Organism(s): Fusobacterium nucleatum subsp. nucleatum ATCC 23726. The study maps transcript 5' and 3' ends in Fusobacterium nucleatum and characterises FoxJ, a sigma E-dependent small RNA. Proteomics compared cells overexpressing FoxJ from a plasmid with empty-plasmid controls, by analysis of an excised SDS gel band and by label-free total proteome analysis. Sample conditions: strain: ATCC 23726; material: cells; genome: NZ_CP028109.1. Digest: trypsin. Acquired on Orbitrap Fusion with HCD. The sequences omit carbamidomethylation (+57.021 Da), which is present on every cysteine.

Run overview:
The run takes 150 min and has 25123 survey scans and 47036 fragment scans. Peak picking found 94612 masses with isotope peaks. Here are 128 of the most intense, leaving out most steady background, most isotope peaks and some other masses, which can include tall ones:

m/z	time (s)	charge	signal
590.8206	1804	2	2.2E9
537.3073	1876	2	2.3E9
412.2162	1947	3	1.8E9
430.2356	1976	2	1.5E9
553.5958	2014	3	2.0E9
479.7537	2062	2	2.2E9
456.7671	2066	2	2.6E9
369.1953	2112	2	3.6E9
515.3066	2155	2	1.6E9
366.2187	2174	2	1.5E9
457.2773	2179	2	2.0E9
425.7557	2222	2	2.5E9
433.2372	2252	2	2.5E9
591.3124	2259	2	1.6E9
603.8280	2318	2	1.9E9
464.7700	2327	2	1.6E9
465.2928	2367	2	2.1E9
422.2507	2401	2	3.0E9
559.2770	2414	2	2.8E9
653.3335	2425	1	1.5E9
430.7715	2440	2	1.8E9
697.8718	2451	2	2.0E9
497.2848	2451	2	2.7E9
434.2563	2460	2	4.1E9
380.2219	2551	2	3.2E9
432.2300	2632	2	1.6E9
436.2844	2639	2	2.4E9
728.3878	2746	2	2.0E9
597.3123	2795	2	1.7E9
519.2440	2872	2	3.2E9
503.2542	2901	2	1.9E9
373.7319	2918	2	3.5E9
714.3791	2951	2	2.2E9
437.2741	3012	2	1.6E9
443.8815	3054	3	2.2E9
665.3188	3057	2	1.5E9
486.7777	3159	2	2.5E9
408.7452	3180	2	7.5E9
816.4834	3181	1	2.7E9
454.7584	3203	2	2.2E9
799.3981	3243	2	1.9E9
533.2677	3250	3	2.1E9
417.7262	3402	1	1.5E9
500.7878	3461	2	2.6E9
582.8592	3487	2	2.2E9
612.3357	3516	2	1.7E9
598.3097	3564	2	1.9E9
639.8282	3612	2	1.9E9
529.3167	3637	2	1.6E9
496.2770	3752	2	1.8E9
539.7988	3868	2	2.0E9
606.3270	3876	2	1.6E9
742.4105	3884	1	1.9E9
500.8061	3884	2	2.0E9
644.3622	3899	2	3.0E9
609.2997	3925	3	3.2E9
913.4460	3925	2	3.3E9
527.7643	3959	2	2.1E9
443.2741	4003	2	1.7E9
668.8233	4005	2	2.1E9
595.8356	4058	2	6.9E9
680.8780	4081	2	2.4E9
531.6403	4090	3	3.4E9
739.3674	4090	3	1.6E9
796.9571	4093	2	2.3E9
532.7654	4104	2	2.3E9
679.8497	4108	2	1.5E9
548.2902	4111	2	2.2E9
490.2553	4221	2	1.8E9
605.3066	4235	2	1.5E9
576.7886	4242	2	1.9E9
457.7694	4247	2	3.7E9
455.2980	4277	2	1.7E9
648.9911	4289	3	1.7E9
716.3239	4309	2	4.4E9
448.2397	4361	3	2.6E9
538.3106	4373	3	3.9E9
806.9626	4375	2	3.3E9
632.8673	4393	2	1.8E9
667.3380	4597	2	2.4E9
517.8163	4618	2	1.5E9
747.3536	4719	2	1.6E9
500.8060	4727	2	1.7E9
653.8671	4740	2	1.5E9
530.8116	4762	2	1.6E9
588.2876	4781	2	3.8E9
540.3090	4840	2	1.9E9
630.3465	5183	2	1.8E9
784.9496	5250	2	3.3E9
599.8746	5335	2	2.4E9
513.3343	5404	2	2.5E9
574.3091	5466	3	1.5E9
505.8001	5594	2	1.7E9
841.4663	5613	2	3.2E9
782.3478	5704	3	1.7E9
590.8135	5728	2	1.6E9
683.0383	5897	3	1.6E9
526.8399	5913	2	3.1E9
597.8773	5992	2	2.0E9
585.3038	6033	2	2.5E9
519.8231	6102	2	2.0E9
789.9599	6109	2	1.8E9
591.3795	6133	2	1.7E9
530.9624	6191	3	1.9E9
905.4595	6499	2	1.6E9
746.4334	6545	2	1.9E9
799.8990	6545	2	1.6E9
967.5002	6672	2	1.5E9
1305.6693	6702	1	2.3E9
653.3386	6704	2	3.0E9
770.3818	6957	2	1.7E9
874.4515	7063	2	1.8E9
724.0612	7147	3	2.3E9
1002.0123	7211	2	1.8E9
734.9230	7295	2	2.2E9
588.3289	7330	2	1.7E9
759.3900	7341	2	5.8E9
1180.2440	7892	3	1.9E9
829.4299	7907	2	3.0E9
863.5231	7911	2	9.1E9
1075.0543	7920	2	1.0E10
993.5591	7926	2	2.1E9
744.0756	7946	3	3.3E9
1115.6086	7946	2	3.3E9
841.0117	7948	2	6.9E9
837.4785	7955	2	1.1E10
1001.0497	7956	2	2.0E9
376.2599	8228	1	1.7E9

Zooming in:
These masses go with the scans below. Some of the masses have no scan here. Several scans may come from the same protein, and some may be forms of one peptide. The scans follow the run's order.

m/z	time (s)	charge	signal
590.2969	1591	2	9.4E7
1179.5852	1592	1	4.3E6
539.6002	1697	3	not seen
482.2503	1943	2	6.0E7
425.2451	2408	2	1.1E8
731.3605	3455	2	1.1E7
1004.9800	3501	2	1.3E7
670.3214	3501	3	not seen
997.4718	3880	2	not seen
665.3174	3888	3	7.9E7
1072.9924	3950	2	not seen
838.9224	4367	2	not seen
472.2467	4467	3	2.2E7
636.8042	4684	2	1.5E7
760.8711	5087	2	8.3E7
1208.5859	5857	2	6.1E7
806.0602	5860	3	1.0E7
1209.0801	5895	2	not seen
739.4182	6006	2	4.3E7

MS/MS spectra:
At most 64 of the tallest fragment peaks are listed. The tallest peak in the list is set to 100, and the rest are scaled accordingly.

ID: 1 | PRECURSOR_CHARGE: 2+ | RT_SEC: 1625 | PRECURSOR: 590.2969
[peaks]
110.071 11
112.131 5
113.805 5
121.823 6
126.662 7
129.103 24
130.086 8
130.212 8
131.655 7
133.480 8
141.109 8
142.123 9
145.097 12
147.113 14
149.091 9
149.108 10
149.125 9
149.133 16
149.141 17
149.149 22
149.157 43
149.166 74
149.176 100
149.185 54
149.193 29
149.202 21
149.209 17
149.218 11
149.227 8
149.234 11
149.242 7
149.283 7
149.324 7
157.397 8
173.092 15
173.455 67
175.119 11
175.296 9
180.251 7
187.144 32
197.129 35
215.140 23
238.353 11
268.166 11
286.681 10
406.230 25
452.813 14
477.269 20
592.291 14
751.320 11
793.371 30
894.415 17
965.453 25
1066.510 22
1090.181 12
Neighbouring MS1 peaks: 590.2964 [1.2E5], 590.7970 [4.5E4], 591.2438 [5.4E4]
Peak labels: 197.13 (b2-H2O); 187.14 (a2); 793.37 (y8); 406.23 (y4); 965.45 (y10); 129.10 (y1-H2O); 215.14 (b2); 1066.51 (y11); 477.27 (y5); 894.42 (y9); 592.29 (y6); 147.11 (y1); 268.17 (b3-H2O); 130.09 (y1-NH3)
Best match: ITATSNDATTGK
Certainty: 0.99
Close rivals: none found
Protein: Hep/Hag repeat protein (HMPREF0397_0591, D5RBK6)

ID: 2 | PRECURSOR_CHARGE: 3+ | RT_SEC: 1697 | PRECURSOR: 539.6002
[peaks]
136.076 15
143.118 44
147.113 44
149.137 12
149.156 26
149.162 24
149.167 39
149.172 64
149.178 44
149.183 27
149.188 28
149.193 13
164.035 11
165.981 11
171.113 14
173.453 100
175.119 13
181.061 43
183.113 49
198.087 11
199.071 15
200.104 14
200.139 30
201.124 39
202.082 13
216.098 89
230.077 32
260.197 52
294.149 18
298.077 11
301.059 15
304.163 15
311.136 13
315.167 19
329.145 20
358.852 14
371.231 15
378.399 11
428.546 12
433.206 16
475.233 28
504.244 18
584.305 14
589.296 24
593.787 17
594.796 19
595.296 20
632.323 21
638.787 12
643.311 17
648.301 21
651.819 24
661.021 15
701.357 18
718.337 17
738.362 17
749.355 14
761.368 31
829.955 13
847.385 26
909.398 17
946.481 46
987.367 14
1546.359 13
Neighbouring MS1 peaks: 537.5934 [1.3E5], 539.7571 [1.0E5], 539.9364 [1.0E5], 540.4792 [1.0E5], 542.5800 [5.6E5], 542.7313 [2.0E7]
Peak labels: 216.10 (b2); 260.20 (y2); 946.48 (y8); 147.11 (y1); 761.37 (y6); 651.82 (y11²⁺); 632.32 (y5); 595.30 (y10²⁺ iso1); 594.80 (y10²⁺); 315.17 (b3); 701.36 (y12²⁺); 643.31 (y11-NH3²⁺); 199.07 (b2-NH3); 371.23 (y3-H2O); 198.09 (b2-H2O)
Best match: SQVNNQGKEN(deam)QELK
Certainty: 0.85
Close rivals: SQVNNQGKENQ(deam)ELK (confidence 0.10)
Protein: Hep/Hag repeat protein (HMPREF0397_0591, D5RBK6)

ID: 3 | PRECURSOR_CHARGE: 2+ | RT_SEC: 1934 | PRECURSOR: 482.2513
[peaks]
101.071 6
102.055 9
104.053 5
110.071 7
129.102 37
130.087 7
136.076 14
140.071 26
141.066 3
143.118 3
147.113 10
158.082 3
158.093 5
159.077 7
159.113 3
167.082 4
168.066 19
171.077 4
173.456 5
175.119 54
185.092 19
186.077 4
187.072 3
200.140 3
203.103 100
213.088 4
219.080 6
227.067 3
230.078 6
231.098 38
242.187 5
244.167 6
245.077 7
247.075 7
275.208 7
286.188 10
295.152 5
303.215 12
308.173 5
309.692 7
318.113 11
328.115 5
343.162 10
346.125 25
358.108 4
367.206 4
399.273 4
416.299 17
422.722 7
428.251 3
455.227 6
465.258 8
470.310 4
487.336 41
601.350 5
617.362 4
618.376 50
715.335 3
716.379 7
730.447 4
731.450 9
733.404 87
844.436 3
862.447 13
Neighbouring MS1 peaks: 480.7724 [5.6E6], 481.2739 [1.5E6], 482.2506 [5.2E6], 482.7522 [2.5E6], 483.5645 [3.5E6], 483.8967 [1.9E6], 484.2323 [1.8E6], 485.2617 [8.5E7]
Peak labels: 203.10 (a2); 733.40 (y6); 175.12 (y1); 618.38 (y5); 487.34 (y4); 231.10 (b2); 346.13 (b3); 416.30 (y3); 862.45 (y7); 303.22 (y2); 318.11 (internal DMA); 286.19 (y2-NH3); 102.06 (immonium E); 422.72 (y7-H2O²⁺); 247.08 (internal DM); 716.38 (y6-NH3); 309.69 (y5²⁺); 245.08 (internal ED); 219.08 (internal DM-CO); 328.12 (b3-H2O); 242.19 (internal LK); 104.05 (immonium M); 601.35 (y5-NH3); 158.09 (y1-NH3); 470.31 (y4-NH3); 213.09 (b2-H2O); 399.27 (y3-NH3); 367.21 (y6²⁺); 844.44 (y7-H2O); 227.07 (internal ED-H2O)
Best match: TEDMALKR
Certainty: 0.99
Close rivals: none found
Protein: Transcriptional regulator, MarR family (HMPREF0397_0330, D5RAU5)

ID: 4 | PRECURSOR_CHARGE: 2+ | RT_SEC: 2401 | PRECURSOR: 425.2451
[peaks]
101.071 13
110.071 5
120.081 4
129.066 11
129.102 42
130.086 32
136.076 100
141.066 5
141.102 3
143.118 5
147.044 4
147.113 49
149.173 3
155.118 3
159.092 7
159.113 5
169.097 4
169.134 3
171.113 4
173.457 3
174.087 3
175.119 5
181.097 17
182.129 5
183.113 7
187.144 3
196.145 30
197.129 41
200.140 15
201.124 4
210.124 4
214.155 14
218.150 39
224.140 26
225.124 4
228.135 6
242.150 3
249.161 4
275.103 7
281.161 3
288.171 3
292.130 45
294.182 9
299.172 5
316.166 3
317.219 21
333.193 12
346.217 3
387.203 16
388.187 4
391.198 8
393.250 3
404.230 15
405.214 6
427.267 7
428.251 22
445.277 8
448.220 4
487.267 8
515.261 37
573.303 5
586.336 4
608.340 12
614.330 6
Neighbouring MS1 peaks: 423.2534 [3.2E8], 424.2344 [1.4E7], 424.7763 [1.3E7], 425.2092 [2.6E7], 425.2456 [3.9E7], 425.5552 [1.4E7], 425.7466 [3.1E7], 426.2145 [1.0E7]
Peak labels: 136.08 (immonium Y); 147.11 (y1); 292.13 (internal YQ); 129.10 (y1-H2O); 218.15 (y2); 515.26 (b4-H2O); 130.09 (y1-NH3); 224.14 (b2-H2O); 428.25 (y4-NH3); 317.22 (y3); 387.20 (b3-H2O); 200.14 (y2-H2O); 214.16 (a2); 101.07 (a1); 608.34 (y5); 391.20 (internal YQV); 445.28 (y4); 427.27 (y4-H2O); 228.14 (internal QV); 614.33 (b5-H2O); 405.21 (b3); 299.17 (internal QVA); 143.12 (internal VA-CO); 171.11 (internal VA); 201.12 (y2-NH3); 225.12 (b2-NH3); 388.19 (b3-NH3); 242.15 (b2)
Best match: QLYQVAK
Certainty: 0.90
Close rivals: none found
Protein: Hep/Hag repeat protein (HMPREF0397_0591, D5RBK6)

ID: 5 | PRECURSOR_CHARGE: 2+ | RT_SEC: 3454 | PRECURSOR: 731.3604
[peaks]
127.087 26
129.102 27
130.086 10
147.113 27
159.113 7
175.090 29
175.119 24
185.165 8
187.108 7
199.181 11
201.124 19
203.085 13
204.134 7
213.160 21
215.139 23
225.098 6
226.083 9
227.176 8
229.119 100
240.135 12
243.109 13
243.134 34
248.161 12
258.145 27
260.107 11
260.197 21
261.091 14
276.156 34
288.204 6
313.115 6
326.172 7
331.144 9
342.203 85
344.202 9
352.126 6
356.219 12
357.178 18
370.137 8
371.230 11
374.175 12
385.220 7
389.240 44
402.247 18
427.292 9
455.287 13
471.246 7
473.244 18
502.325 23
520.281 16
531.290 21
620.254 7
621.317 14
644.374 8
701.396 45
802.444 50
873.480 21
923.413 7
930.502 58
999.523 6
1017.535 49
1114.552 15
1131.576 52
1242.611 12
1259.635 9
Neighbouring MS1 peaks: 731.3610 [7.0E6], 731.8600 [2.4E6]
Peak labels: 930.50 (y9); 1131.58 (y11); 802.44 (y7); 1017.54 (y10); 701.40 (y6); 175.09 (a2); 175.12 (y1); 531.29 (y4); 873.48 (y8); 357.18 (internal IEN); 402.25 (y3); 1114.55 (y11-NH3); 621.32 (y12-H2O²⁺); 203.09 (b2); 1242.61 (y12-NH3); 1259.64 (y12); 331.14 (b3); 644.37 (y5); 385.22 (y3-NH3); 288.20 (y2); 999.52 (y10-H2O)
Best match: AMQNSGATGIENLR
Certainty: 0.99
Close rivals: none found
Protein: Hep/Hag repeat protein (HMPREF0397_0591, D5RBK6)

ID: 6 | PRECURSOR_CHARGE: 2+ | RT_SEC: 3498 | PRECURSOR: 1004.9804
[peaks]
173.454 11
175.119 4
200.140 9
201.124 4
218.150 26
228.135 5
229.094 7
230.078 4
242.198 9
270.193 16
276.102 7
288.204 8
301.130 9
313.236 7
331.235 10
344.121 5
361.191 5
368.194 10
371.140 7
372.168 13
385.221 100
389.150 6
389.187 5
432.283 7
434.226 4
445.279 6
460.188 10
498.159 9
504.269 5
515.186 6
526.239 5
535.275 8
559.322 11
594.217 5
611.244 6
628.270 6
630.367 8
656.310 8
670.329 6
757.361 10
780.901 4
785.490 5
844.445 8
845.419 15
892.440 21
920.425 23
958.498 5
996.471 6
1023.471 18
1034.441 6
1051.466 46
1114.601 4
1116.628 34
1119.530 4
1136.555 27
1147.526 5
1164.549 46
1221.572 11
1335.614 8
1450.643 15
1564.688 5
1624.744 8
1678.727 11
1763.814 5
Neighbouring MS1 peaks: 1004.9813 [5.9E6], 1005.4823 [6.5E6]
Peak labels: 385.22 (b3); 1051.47 (b10); 1164.55 (b11); 1136.56 (a11); 218.15 (y2); 920.43 (b9); 1023.47 (a10); 270.19 (b2); 845.42 (y8); 1450.64 (b14); 559.32 (y5); 1221.57 (b12); 1678.73 (b16); 757.36 (b8); 331.24 (y3); 368.19 (b3-NH3); 242.20 (a2); 200.14 (y2-H2O); 1624.74 (y16); 1335.61 (b13); 229.09 (internal NN); 670.33 (b7); 1034.44 (b10-NH3); 996.47 (precursor-NH3²⁺); 445.28 (y4); 1564.69 (b15); 958.50 (y9); 526.24 (b10²⁺); 1147.53 (b11-NH3); 344.12 (internal NDN); 228.14 (internal NI); 230.08 (internal ND); 201.12 (y2-NH3)
Best match: RIN(deam)GGGNSYMIGNDNNIAK
Certainty: 0.99
Close rivals: none found
Protein: Hep/Hag repeat protein (HMPREF0397_0591, D5RBK6)

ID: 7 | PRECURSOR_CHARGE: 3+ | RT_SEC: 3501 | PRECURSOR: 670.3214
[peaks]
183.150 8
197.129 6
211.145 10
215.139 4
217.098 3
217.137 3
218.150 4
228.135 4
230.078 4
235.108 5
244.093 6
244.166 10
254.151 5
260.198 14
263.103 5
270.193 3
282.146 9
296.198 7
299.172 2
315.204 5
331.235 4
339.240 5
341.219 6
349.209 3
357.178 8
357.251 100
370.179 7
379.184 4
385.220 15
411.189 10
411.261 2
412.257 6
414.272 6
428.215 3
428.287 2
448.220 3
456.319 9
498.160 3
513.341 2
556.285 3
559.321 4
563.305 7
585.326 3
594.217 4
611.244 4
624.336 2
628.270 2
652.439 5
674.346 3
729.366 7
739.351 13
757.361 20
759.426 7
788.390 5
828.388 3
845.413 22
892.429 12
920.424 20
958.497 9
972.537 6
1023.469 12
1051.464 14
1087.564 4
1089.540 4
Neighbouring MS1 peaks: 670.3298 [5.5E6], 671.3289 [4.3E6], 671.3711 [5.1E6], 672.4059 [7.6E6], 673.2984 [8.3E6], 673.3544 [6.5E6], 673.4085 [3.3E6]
Same neutral mass as scan 6, in a different charge state and at about the same time. The peaks in common include that scan's b8, b9, b10, y2, y3, y5, y8 and y9.
Peak labels: 845.41 (y8); 757.36 (b8); 920.42 (b9); 385.22 (b3); 1051.46 (b10); 739.35 (b8-H2O); 892.43 (a9); 1023.47 (a10); 958.50 (y9); 370.18 (b8-H2O²⁺); 729.37 (a8); 788.39 (y7); 379.18 (b8²⁺); 218.15 (y2); 1089.54 (y10); 230.08 (internal N(deam)GG); 559.32 (y5); 331.24 (y3); 828.39 (y8-NH3); 556.29 (b6); 270.19 (b2); 674.35 (y6); 299.17 (internal NIA)
Best match: RIN(deam)GGGNSYMIGNDNNIAK
Certainty: 0.98
Close rivals: none found
Protein: Hep/Hag repeat protein (HMPREF0397_0591, D5RBK6)

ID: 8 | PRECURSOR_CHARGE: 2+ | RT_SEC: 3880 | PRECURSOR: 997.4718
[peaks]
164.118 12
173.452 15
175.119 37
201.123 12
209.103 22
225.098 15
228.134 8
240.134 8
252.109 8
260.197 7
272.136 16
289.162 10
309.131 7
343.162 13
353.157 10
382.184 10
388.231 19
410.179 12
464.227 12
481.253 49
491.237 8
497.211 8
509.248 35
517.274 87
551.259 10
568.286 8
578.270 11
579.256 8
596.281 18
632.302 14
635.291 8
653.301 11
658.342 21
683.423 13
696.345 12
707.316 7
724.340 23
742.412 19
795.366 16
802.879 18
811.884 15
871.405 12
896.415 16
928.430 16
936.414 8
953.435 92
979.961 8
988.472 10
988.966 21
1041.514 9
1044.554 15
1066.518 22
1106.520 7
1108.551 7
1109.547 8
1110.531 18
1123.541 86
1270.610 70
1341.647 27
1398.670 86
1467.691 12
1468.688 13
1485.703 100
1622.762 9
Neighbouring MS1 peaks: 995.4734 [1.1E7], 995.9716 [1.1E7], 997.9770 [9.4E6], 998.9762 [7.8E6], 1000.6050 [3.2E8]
Peak labels: 1485.70 (y14); 953.44 (y8); 517.27 (y4); 1123.54 (y10); 1398.67 (y13); 1270.61 (y11); 481.25 (a5); 175.12 (y1); 509.25 (b5); 1341.65 (y12); 724.34 (b8); 1066.52 (y9); 988.97 (precursor-NH3²⁺); 388.23 (y3); 596.28 (b6); 802.88 (y15-H2O²⁺); 928.43 (b10); 896.42 (y7); 795.37 (y6); 272.14 (y2-NH3); 811.88 (y15²⁺); 225.10 (internal HS); 632.30 (y5); 343.16 (internal EVN); 1468.69 (y14-NH3); 201.12 (b2); 1467.69 (y14-H2O); 696.35 (a8); 410.18 (internal TGNH); 871.41 (b9); 653.30 (b7); 578.27 (b6-H2O); 289.16 (y2); 988.47 (precursor-H2O²⁺); 353.16 (internal HSGA); 1041.51 (b11); 1622.76 (y15); 228.13 (internal GIG); 491.24 (b5-H2O); 579.26 (b6-NH3); 240.13 (b3-H2O); 252.11 (internal NH); 936.41 (y8-NH3); 635.29 (b7-H2O); 568.29 (a6); 1106.52 (y10-NH3); 707.32 (b8-NH3); 309.13 (internal GNH)
Best match: VTGNHSGAFGIGTYDEVNR
Certainty: 0.99
Close rivals: none found
Protein: Hep/Hag repeat protein (HMPREF0397_0591, D5RBK6)

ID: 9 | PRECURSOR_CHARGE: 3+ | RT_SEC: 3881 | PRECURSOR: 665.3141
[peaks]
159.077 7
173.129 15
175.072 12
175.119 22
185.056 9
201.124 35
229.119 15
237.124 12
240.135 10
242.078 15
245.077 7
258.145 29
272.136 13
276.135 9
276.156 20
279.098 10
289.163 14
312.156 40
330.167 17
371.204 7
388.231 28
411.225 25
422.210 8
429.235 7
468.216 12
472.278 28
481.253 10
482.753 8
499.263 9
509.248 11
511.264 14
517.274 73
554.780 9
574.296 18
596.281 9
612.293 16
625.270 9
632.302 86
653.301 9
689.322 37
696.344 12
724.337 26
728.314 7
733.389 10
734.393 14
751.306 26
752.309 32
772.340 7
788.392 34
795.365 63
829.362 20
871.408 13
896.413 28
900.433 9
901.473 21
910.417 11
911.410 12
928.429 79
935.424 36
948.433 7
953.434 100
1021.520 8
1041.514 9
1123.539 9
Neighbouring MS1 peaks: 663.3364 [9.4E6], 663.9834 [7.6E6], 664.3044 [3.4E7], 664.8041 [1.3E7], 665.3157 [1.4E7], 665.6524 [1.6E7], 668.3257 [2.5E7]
Same neutral mass as scan 8, in a different charge state and at about the same time. Shared peaks include scan 8's y2, y3, y4, y5, y6, y7, y8 and y10.
Peak labels: 953.43 (y8); 632.30 (y5); 928.43 (b10); 517.27 (y4); 795.37 (y6); 935.42 (y8-H2O); 201.12 (b2); 258.15 (b3); 896.41 (y7); 388.23 (y3); 724.34 (b8); 175.12 (y1); 173.13 (a2); 289.16 (y2); 871.41 (b9); 272.14 (y2-NH3); 696.34 (a8); 468.22 (y8-H2O²⁺); 911.41 (b10-NH3); 910.42 (b18²⁺); 509.25 (b5); 240.14 (b3-H2O); 481.25 (a5); 279.10 (internal YD); 276.14 (internal GAF); 653.30 (b7); 900.43 (a10); 596.28 (b6); 499.26 (y4-H2O); 1123.54 (y10); 1041.51 (b11); 371.20 (y3-NH3); 159.08 (internal TG); 245.08 (internal DE)
Best match: VTGNHSGAFGIGTYDEVNR
Certainty: 0.90
Close rivals: none found
Protein: Hep/Hag repeat protein (HMPREF0397_0591, D5RBK6)
Further peaks fit a co-eluting peptide: DLTVIVDGGGQQK/2 at m/z 665.36, with 229.12 (b2); 330.17 (b3); 429.24 (b4); 574.30 (y6); 689.32 (y7); 788.39 (y8); 901.47 (y9)

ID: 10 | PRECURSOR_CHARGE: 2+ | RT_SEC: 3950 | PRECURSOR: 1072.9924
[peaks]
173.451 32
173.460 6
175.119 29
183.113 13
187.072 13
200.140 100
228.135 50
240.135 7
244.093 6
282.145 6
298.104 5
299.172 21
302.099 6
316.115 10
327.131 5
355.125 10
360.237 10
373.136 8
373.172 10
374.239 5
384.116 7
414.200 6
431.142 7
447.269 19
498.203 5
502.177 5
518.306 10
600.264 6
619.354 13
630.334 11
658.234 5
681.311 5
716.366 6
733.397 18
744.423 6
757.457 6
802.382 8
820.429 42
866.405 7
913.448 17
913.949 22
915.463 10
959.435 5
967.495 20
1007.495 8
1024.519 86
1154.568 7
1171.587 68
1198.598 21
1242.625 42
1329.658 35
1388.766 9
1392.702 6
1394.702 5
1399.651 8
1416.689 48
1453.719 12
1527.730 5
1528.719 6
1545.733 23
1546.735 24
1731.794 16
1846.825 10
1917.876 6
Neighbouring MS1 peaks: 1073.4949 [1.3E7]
Peak labels: 200.14 (a2); 1024.52 (y10); 1171.59 (y11); 228.14 (b2); 1416.69 (y14); 820.43 (y8); 1242.63 (y12); 1329.66 (y13); 175.12 (y1); 1546.74 (y15 iso1); 1545.73 (y15); 299.17 (b3); 967.50 (y9); 447.27 (y4); 733.40 (y7); 1731.79 (y17); 619.35 (y6); 187.07 (internal AD); 360.24 (y3); 518.31 (y5); 316.12 (internal GEE); 1846.83 (y18); 1007.50 (y10-NH3); 373.14 (internal ADGE); 1399.65 (y14-NH3); 1154.57 (y11-NH3); 431.14 (internal DGEE); 866.41 (y17²⁺); 414.20 (b4); 282.15 (b3-NH3); 302.10 (internal DGE); 1917.88 (y19); 1528.72 (y15-NH3); 244.09 (internal ADG); 716.37 (y7-NH3); 600.26 (b6); 959.44 (y19²⁺); 1527.73 (y15-H2O); 298.10 (internal GEE-H2O)
Best match: NIADGEESSAFGFSNTASGKR
Certainty: 0.99
Close rivals: none found
Protein: Hep/Hag repeat protein (HMPREF0397_0591, D5RBK6)

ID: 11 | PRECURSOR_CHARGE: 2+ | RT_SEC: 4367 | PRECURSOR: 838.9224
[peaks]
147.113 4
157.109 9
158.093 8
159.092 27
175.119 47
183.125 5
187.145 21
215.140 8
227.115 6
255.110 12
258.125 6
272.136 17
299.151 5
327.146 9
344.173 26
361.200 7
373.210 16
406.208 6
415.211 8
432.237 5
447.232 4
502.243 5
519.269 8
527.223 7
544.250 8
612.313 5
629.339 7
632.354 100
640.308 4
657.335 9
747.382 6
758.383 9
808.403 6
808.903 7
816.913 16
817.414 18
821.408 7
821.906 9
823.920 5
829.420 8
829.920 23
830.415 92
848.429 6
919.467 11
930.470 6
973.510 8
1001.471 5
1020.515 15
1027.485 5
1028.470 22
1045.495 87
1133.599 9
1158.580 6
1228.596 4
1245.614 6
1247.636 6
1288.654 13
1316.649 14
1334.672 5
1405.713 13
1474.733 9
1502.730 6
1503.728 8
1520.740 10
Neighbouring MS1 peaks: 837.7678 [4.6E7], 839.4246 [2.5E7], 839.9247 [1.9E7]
Peak labels: 632.35 (y5); 830.42 (precursor-NH3²⁺); 1045.50 (b10); 175.12 (y1); 159.09 (immonium W); 344.17 (y2-NH3); 829.92 (precursor-H2O²⁺); 1028.47 (b10-NH3); 187.15 (internal LT-CO); 272.14 (b2); 1020.52 (y9); 1316.65 (b13); 1405.71 (y13); 1288.65 (a13); 255.11 (b2-NH3); 919.47 (y8); 1520.74 (y14); 657.34 (b6); 1133.60 (y10); 1474.73 (a14); 758.38 (b7); 157.11 (y1-H2O); 158.09 (y1-NH3); 1503.73 (b14 iso1); 215.14 (internal LT); 519.27 (y4); 829.42 (b8); 544.25 (b5); 415.21 (b8²⁺); 361.20 (y2); 629.34 (a6); 527.22 (b5-NH3); 1502.73 (b14); 848.43 (y7); 930.47 (b9); 1245.61 (b12); 1247.64 (y11); 258.13 (internal AW); 406.21 (b8-H2O²⁺); 747.38 (y6); 1158.58 (b11); 1334.67 (y12); 502.24 (y4-NH3); 1027.49 (b10-H2O); 432.24 (y3); 640.31 (b6-NH3); 1228.60 (b12-NH3)
Best match: RDASNLTATDISAWR
Certainty: 0.99
Close rivals: none found
Protein: Hep/Hag repeat protein (HMPREF0397_0591, D5RBK6)

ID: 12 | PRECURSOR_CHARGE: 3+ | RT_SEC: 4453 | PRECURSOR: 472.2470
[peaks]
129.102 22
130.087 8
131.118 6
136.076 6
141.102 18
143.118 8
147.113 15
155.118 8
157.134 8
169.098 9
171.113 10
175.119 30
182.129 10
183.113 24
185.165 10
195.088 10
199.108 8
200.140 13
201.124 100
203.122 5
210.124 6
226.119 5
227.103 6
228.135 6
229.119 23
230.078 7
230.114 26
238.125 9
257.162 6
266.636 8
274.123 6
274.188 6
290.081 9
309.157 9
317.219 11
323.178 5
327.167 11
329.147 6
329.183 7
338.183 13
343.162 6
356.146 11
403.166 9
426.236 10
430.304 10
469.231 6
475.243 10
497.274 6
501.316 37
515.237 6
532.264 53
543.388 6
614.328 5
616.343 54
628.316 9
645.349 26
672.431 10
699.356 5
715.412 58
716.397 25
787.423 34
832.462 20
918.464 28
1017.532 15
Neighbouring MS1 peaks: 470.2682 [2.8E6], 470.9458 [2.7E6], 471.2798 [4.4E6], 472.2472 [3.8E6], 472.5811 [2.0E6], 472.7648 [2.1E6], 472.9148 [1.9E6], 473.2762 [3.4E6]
Peak labels: 532.26 (y4); 787.42 (y7); 175.12 (y1); 918.46 (y8); 645.35 (y5); 141.10 (a2); 1017.53 (y9); 338.18 (y2); 327.17 (internal PTQ); 426.24 (internal PTQV); 475.24 (y3); 238.13 (y3²⁺); 169.10 (b2); 309.16 (internal PTQ-H2O); 628.32 (b6); 266.64 (y4²⁺); 329.18 (internal TQV); 274.12 (internal MAA); 497.27 (b5); 515.24 (y4-NH3); 136.08 (immonium Y); 699.36 (b7); 323.18 (y5²⁺)
Best match: APTQVMAALGHYR
Certainty: 0.99
Close rivals: none found
Protein: Hep/Hag repeat protein (HMPREF0397_0591, D5RBK6)

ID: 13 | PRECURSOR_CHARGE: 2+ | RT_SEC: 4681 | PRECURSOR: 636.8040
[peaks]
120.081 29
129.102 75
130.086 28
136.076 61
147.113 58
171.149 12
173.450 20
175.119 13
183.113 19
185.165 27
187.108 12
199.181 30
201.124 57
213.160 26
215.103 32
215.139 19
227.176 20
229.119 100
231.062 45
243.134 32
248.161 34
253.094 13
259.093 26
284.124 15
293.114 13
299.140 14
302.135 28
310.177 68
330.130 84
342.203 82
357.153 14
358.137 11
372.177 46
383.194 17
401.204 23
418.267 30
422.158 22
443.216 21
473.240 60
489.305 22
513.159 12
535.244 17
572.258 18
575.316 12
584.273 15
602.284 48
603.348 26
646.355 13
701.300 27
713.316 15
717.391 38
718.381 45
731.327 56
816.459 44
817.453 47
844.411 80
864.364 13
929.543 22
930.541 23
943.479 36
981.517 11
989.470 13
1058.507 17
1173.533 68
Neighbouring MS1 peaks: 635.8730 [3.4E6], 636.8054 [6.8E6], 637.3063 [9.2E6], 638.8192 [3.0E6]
Peak labels: 330.13 (b3); 342.20 (internal VLE); 844.41 (y6); 129.10 (y1-H2O); 1173.53 (y9); 310.18 (y2); 136.08 (immonium Y); 473.24 (y3); 147.11 (y1); 731.33 (y5); 602.28 (y4); 372.18 (internal LEE); 943.48 (y7); 215.10 (b2); 130.09 (y1-NH3); 302.14 (a3); 422.16 (internal EEY); 443.22 (internal N(deam)DVL); 1058.51 (y8); 535.24 (internal LEEY); 584.27 (y4-H2O); 713.32 (y5-H2O); 187.11 (a2)
Best match: VN(deam)DVLEEYYK
Certainty: 0.99
Close rivals: none found
Protein: Transcriptional regulator, MarR family (HMPREF0397_0330, D5RAU5)

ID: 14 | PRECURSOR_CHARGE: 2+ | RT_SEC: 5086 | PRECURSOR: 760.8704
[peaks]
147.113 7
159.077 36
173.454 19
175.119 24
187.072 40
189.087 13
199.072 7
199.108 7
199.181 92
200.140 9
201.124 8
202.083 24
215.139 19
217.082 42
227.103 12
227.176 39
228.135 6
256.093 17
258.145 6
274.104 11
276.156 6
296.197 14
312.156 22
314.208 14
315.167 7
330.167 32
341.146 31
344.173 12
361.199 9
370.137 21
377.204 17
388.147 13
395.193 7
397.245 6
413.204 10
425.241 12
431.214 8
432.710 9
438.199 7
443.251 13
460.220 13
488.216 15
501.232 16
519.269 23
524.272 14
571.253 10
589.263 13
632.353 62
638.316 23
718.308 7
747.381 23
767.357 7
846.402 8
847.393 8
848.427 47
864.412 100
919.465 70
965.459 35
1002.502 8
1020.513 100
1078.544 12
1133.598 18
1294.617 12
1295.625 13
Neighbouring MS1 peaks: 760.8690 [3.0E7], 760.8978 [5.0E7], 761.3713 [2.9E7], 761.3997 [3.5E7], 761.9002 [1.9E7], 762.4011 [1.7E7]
Against scan 11, the neutral mass is about 156.10 Da lighter. The peaks in common include that scan's y2, y4, y5, y6, y7, y8, y9 and y10. Moved by the same mass: scan 11's b5 to 388.15 (b4 here), b6 to 501.23 (b5 here).
Peak labels: 1020.51 (y9); 919.47 (y8); 632.35 (y5); 848.43 (y7); 217.08 (internal TD); 187.07 (b2); 159.08 (a2); 330.17 (internal TDI); 202.08 (internal SN); 175.12 (y1); 519.27 (y4); 747.38 (y6); 312.16 (internal TDI-H2O); 370.14 (b4-H2O); 215.14 (internal LT); 1133.60 (y10); 256.09 (b3-H2O); 501.23 (b5); 189.09 (internal TD-CO); 388.15 (b4); 344.17 (y2-NH3); 274.10 (b3); 361.20 (y2); 200.14 (internal NL-CO); 201.12 (internal IS); 1002.50 (y9-H2O); 199.07 (internal TD-H2O); 315.17 (internal SNL); 228.14 (internal NL)
Best match: DASNLTATDISAWR
Certainty: 0.99
Close rivals: none found
Protein: Hep/Hag repeat protein (HMPREF0397_0591, D5RBK6)
Further peaks fit a co-eluting peptide: LLSELTPENFTEK/2 at m/z 760.90, with 147.11 (y1); 227.18 (b2); 276.16 (y2); 314.21 (b3); 377.20 (y3); 443.25 (b4); 524.27 (y4); 638.32 (y5); 767.36 (y6); 864.41 (y7); 965.46 (y8); 1078.54 (y9); 1294.62 (y11)

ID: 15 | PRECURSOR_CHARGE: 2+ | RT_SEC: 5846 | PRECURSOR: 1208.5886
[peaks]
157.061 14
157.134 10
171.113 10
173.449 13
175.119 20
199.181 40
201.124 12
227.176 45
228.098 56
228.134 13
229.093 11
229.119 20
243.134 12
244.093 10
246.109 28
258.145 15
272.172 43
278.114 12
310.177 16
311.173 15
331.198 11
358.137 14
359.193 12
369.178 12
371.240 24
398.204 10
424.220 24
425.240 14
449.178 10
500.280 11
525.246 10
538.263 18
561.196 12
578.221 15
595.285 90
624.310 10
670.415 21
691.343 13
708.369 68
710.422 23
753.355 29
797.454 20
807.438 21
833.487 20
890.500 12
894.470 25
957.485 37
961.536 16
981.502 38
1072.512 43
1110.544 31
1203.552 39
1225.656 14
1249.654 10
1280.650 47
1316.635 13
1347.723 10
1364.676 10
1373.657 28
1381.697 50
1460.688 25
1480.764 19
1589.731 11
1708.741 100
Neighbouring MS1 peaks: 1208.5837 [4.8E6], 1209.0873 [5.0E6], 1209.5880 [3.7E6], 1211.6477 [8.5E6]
Peak labels: 595.29 (y5); 708.37 (y6); 228.10 (b3-H2O); 1381.70 (y13); 1280.65 (y12); 981.50 (y9); 1110.54 (y10); 246.11 (b3); 894.47 (y8); 424.22 (y3); 807.44 (y7); 1480.76 (y14); 538.26 (y4); 310.18 (y2); 258.15 (internal VTG); 157.06 (b2-H2O); 358.14 (internal NNE); 359.19 (b4); 331.20 (a4); 1364.68 (y13-NH3); 449.18 (internal GYNN); 398.20 (b5-H2O)
Best match: SSAIGYNNEVTGLESSVLGNNYK
Certainty: 0.99
Close rivals: none found
Protein: Hep/Hag repeat protein (HMPREF0397_0591, D5RBK6)

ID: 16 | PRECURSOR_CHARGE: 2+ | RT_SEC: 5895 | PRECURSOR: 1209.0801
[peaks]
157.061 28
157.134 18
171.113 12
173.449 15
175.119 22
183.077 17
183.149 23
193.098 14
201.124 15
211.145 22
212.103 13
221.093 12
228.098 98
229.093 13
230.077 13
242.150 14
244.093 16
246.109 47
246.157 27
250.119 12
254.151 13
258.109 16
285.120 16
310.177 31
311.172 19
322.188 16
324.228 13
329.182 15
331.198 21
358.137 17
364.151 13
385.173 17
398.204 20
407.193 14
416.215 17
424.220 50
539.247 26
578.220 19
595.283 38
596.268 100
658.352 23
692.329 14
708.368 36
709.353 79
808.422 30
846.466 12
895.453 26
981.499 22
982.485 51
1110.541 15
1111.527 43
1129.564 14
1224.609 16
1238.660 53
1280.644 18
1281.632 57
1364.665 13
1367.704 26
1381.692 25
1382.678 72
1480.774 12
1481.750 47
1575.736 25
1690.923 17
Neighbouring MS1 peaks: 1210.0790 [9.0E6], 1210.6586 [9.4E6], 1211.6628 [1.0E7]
Compared with scan 15, this peptide measures about 0.98 Da heavier. Shared peaks include scan 15's b3, y2 and y3. Shifted by that mass: that scan's y4 to 539.25, y5 to 596.27, y6 to 709.35, y7 to 808.42, y8 to 895.45.
Peak labels: 596.27 (y5); 228.10 (b3-H2O); 709.35 (y6); 1382.68 (y13); 1281.63 (y12); 982.49 (y9); 424.22 (y3); 1481.75 (y14); 246.11 (b3); 1111.53 (y10); 310.18 (y2); 808.42 (y7); 157.06 (b2-H2O); 539.25 (y4); 895.45 (y8); 398.20 (b5-H2O); 416.22 (b5); 358.14 (internal NNE); 1224.61 (y11); 244.09 (internal NE); 329.18 (internal SAIG); 201.12 (internal VT); 692.33 (y6-NH3); 242.15 (internal AIG); 193.10 (internal GY-CO); 407.19 (y3-NH3); 230.08 (internal N(deam)N); 229.09 (internal NN); 1364.67 (y13-H2O); 171.11 (internal IG); 221.09 (internal GY)
Best match: SSAIGYNNEVTGLESSVLGN(deam)NYK
Certainty: 0.98
Close rivals: none found
Protein: Hep/Hag repeat protein (HMPREF0397_0591, D5RBK6)

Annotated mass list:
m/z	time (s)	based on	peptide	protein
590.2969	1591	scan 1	ITATSNDATTGK	Hep/Hag repeat protein (D5RBK6)
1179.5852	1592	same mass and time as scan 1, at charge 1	ITATSNDATTGK	Hep/Hag repeat protein (D5RBK6)
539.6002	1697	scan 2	SQVNNQGKEN(deam)QELK (site uncertain)	Hep/Hag repeat protein (D5RBK6)
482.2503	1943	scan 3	TEDMALKR	Transcriptional regulator, MarR family (D5RAU5)
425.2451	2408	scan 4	QLYQVAK	Hep/Hag repeat protein (D5RBK6)
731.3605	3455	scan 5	AMQNSGATGIENLR	Hep/Hag repeat protein (D5RBK6)
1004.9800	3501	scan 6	RIN(deam)GGGNSYMIGNDNNIAK	Hep/Hag repeat protein (D5RBK6)
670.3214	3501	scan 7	RIN(deam)GGGNSYMIGNDNNIAK	Hep/Hag repeat protein (D5RBK6)
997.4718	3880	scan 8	VTGNHSGAFGIGTYDEVNR	Hep/Hag repeat protein (D5RBK6)
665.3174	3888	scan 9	VTGNHSGAFGIGTYDEVNR	Hep/Hag repeat protein (D5RBK6)
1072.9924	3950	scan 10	NIADGEESSAFGFSNTASGKR	Hep/Hag repeat protein (D5RBK6)
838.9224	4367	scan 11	RDASNLTATDISAWR	Hep/Hag repeat protein (D5RBK6)
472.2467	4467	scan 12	APTQVMAALGHYR	Hep/Hag repeat protein (D5RBK6)
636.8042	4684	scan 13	VN(deam)DVLEEYYK	Transcriptional regulator, MarR family (D5RAU5)
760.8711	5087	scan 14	DASNLTATDISAWR	Hep/Hag repeat protein (D5RBK6)
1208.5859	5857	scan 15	SSAIGYNNEVTGLESSVLGNNYK	Hep/Hag repeat protein (D5RBK6)
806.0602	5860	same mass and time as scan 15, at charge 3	SSAIGYNNEVTGLESSVLGNNYK	Hep/Hag repeat protein (D5RBK6)
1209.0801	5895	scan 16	SSAIGYNNEVTGLESSVLGN(deam)NYK	Hep/Hag repeat protein (D5RBK6)
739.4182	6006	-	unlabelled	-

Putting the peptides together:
- Scans 1, 2, 4, 5, 6, 7, 8, 9, 10, 11, 12, 14, 15 and 16: 11 peptides of Hep/Hag repeat protein (HMPREF0397_0591, D5RBK6). These scans cover residues 73-93, 108-149, 153-171, 231-249, 279-293, 437-450, 486-498 and 573-586 of its 617 residues.
- Scans 3 and 13: 2 peptides of Transcriptional regulator, MarR family (HMPREF0397_0330, D5RAU5). These scans cover residues 8-17 and 22-29 of its 225 residues.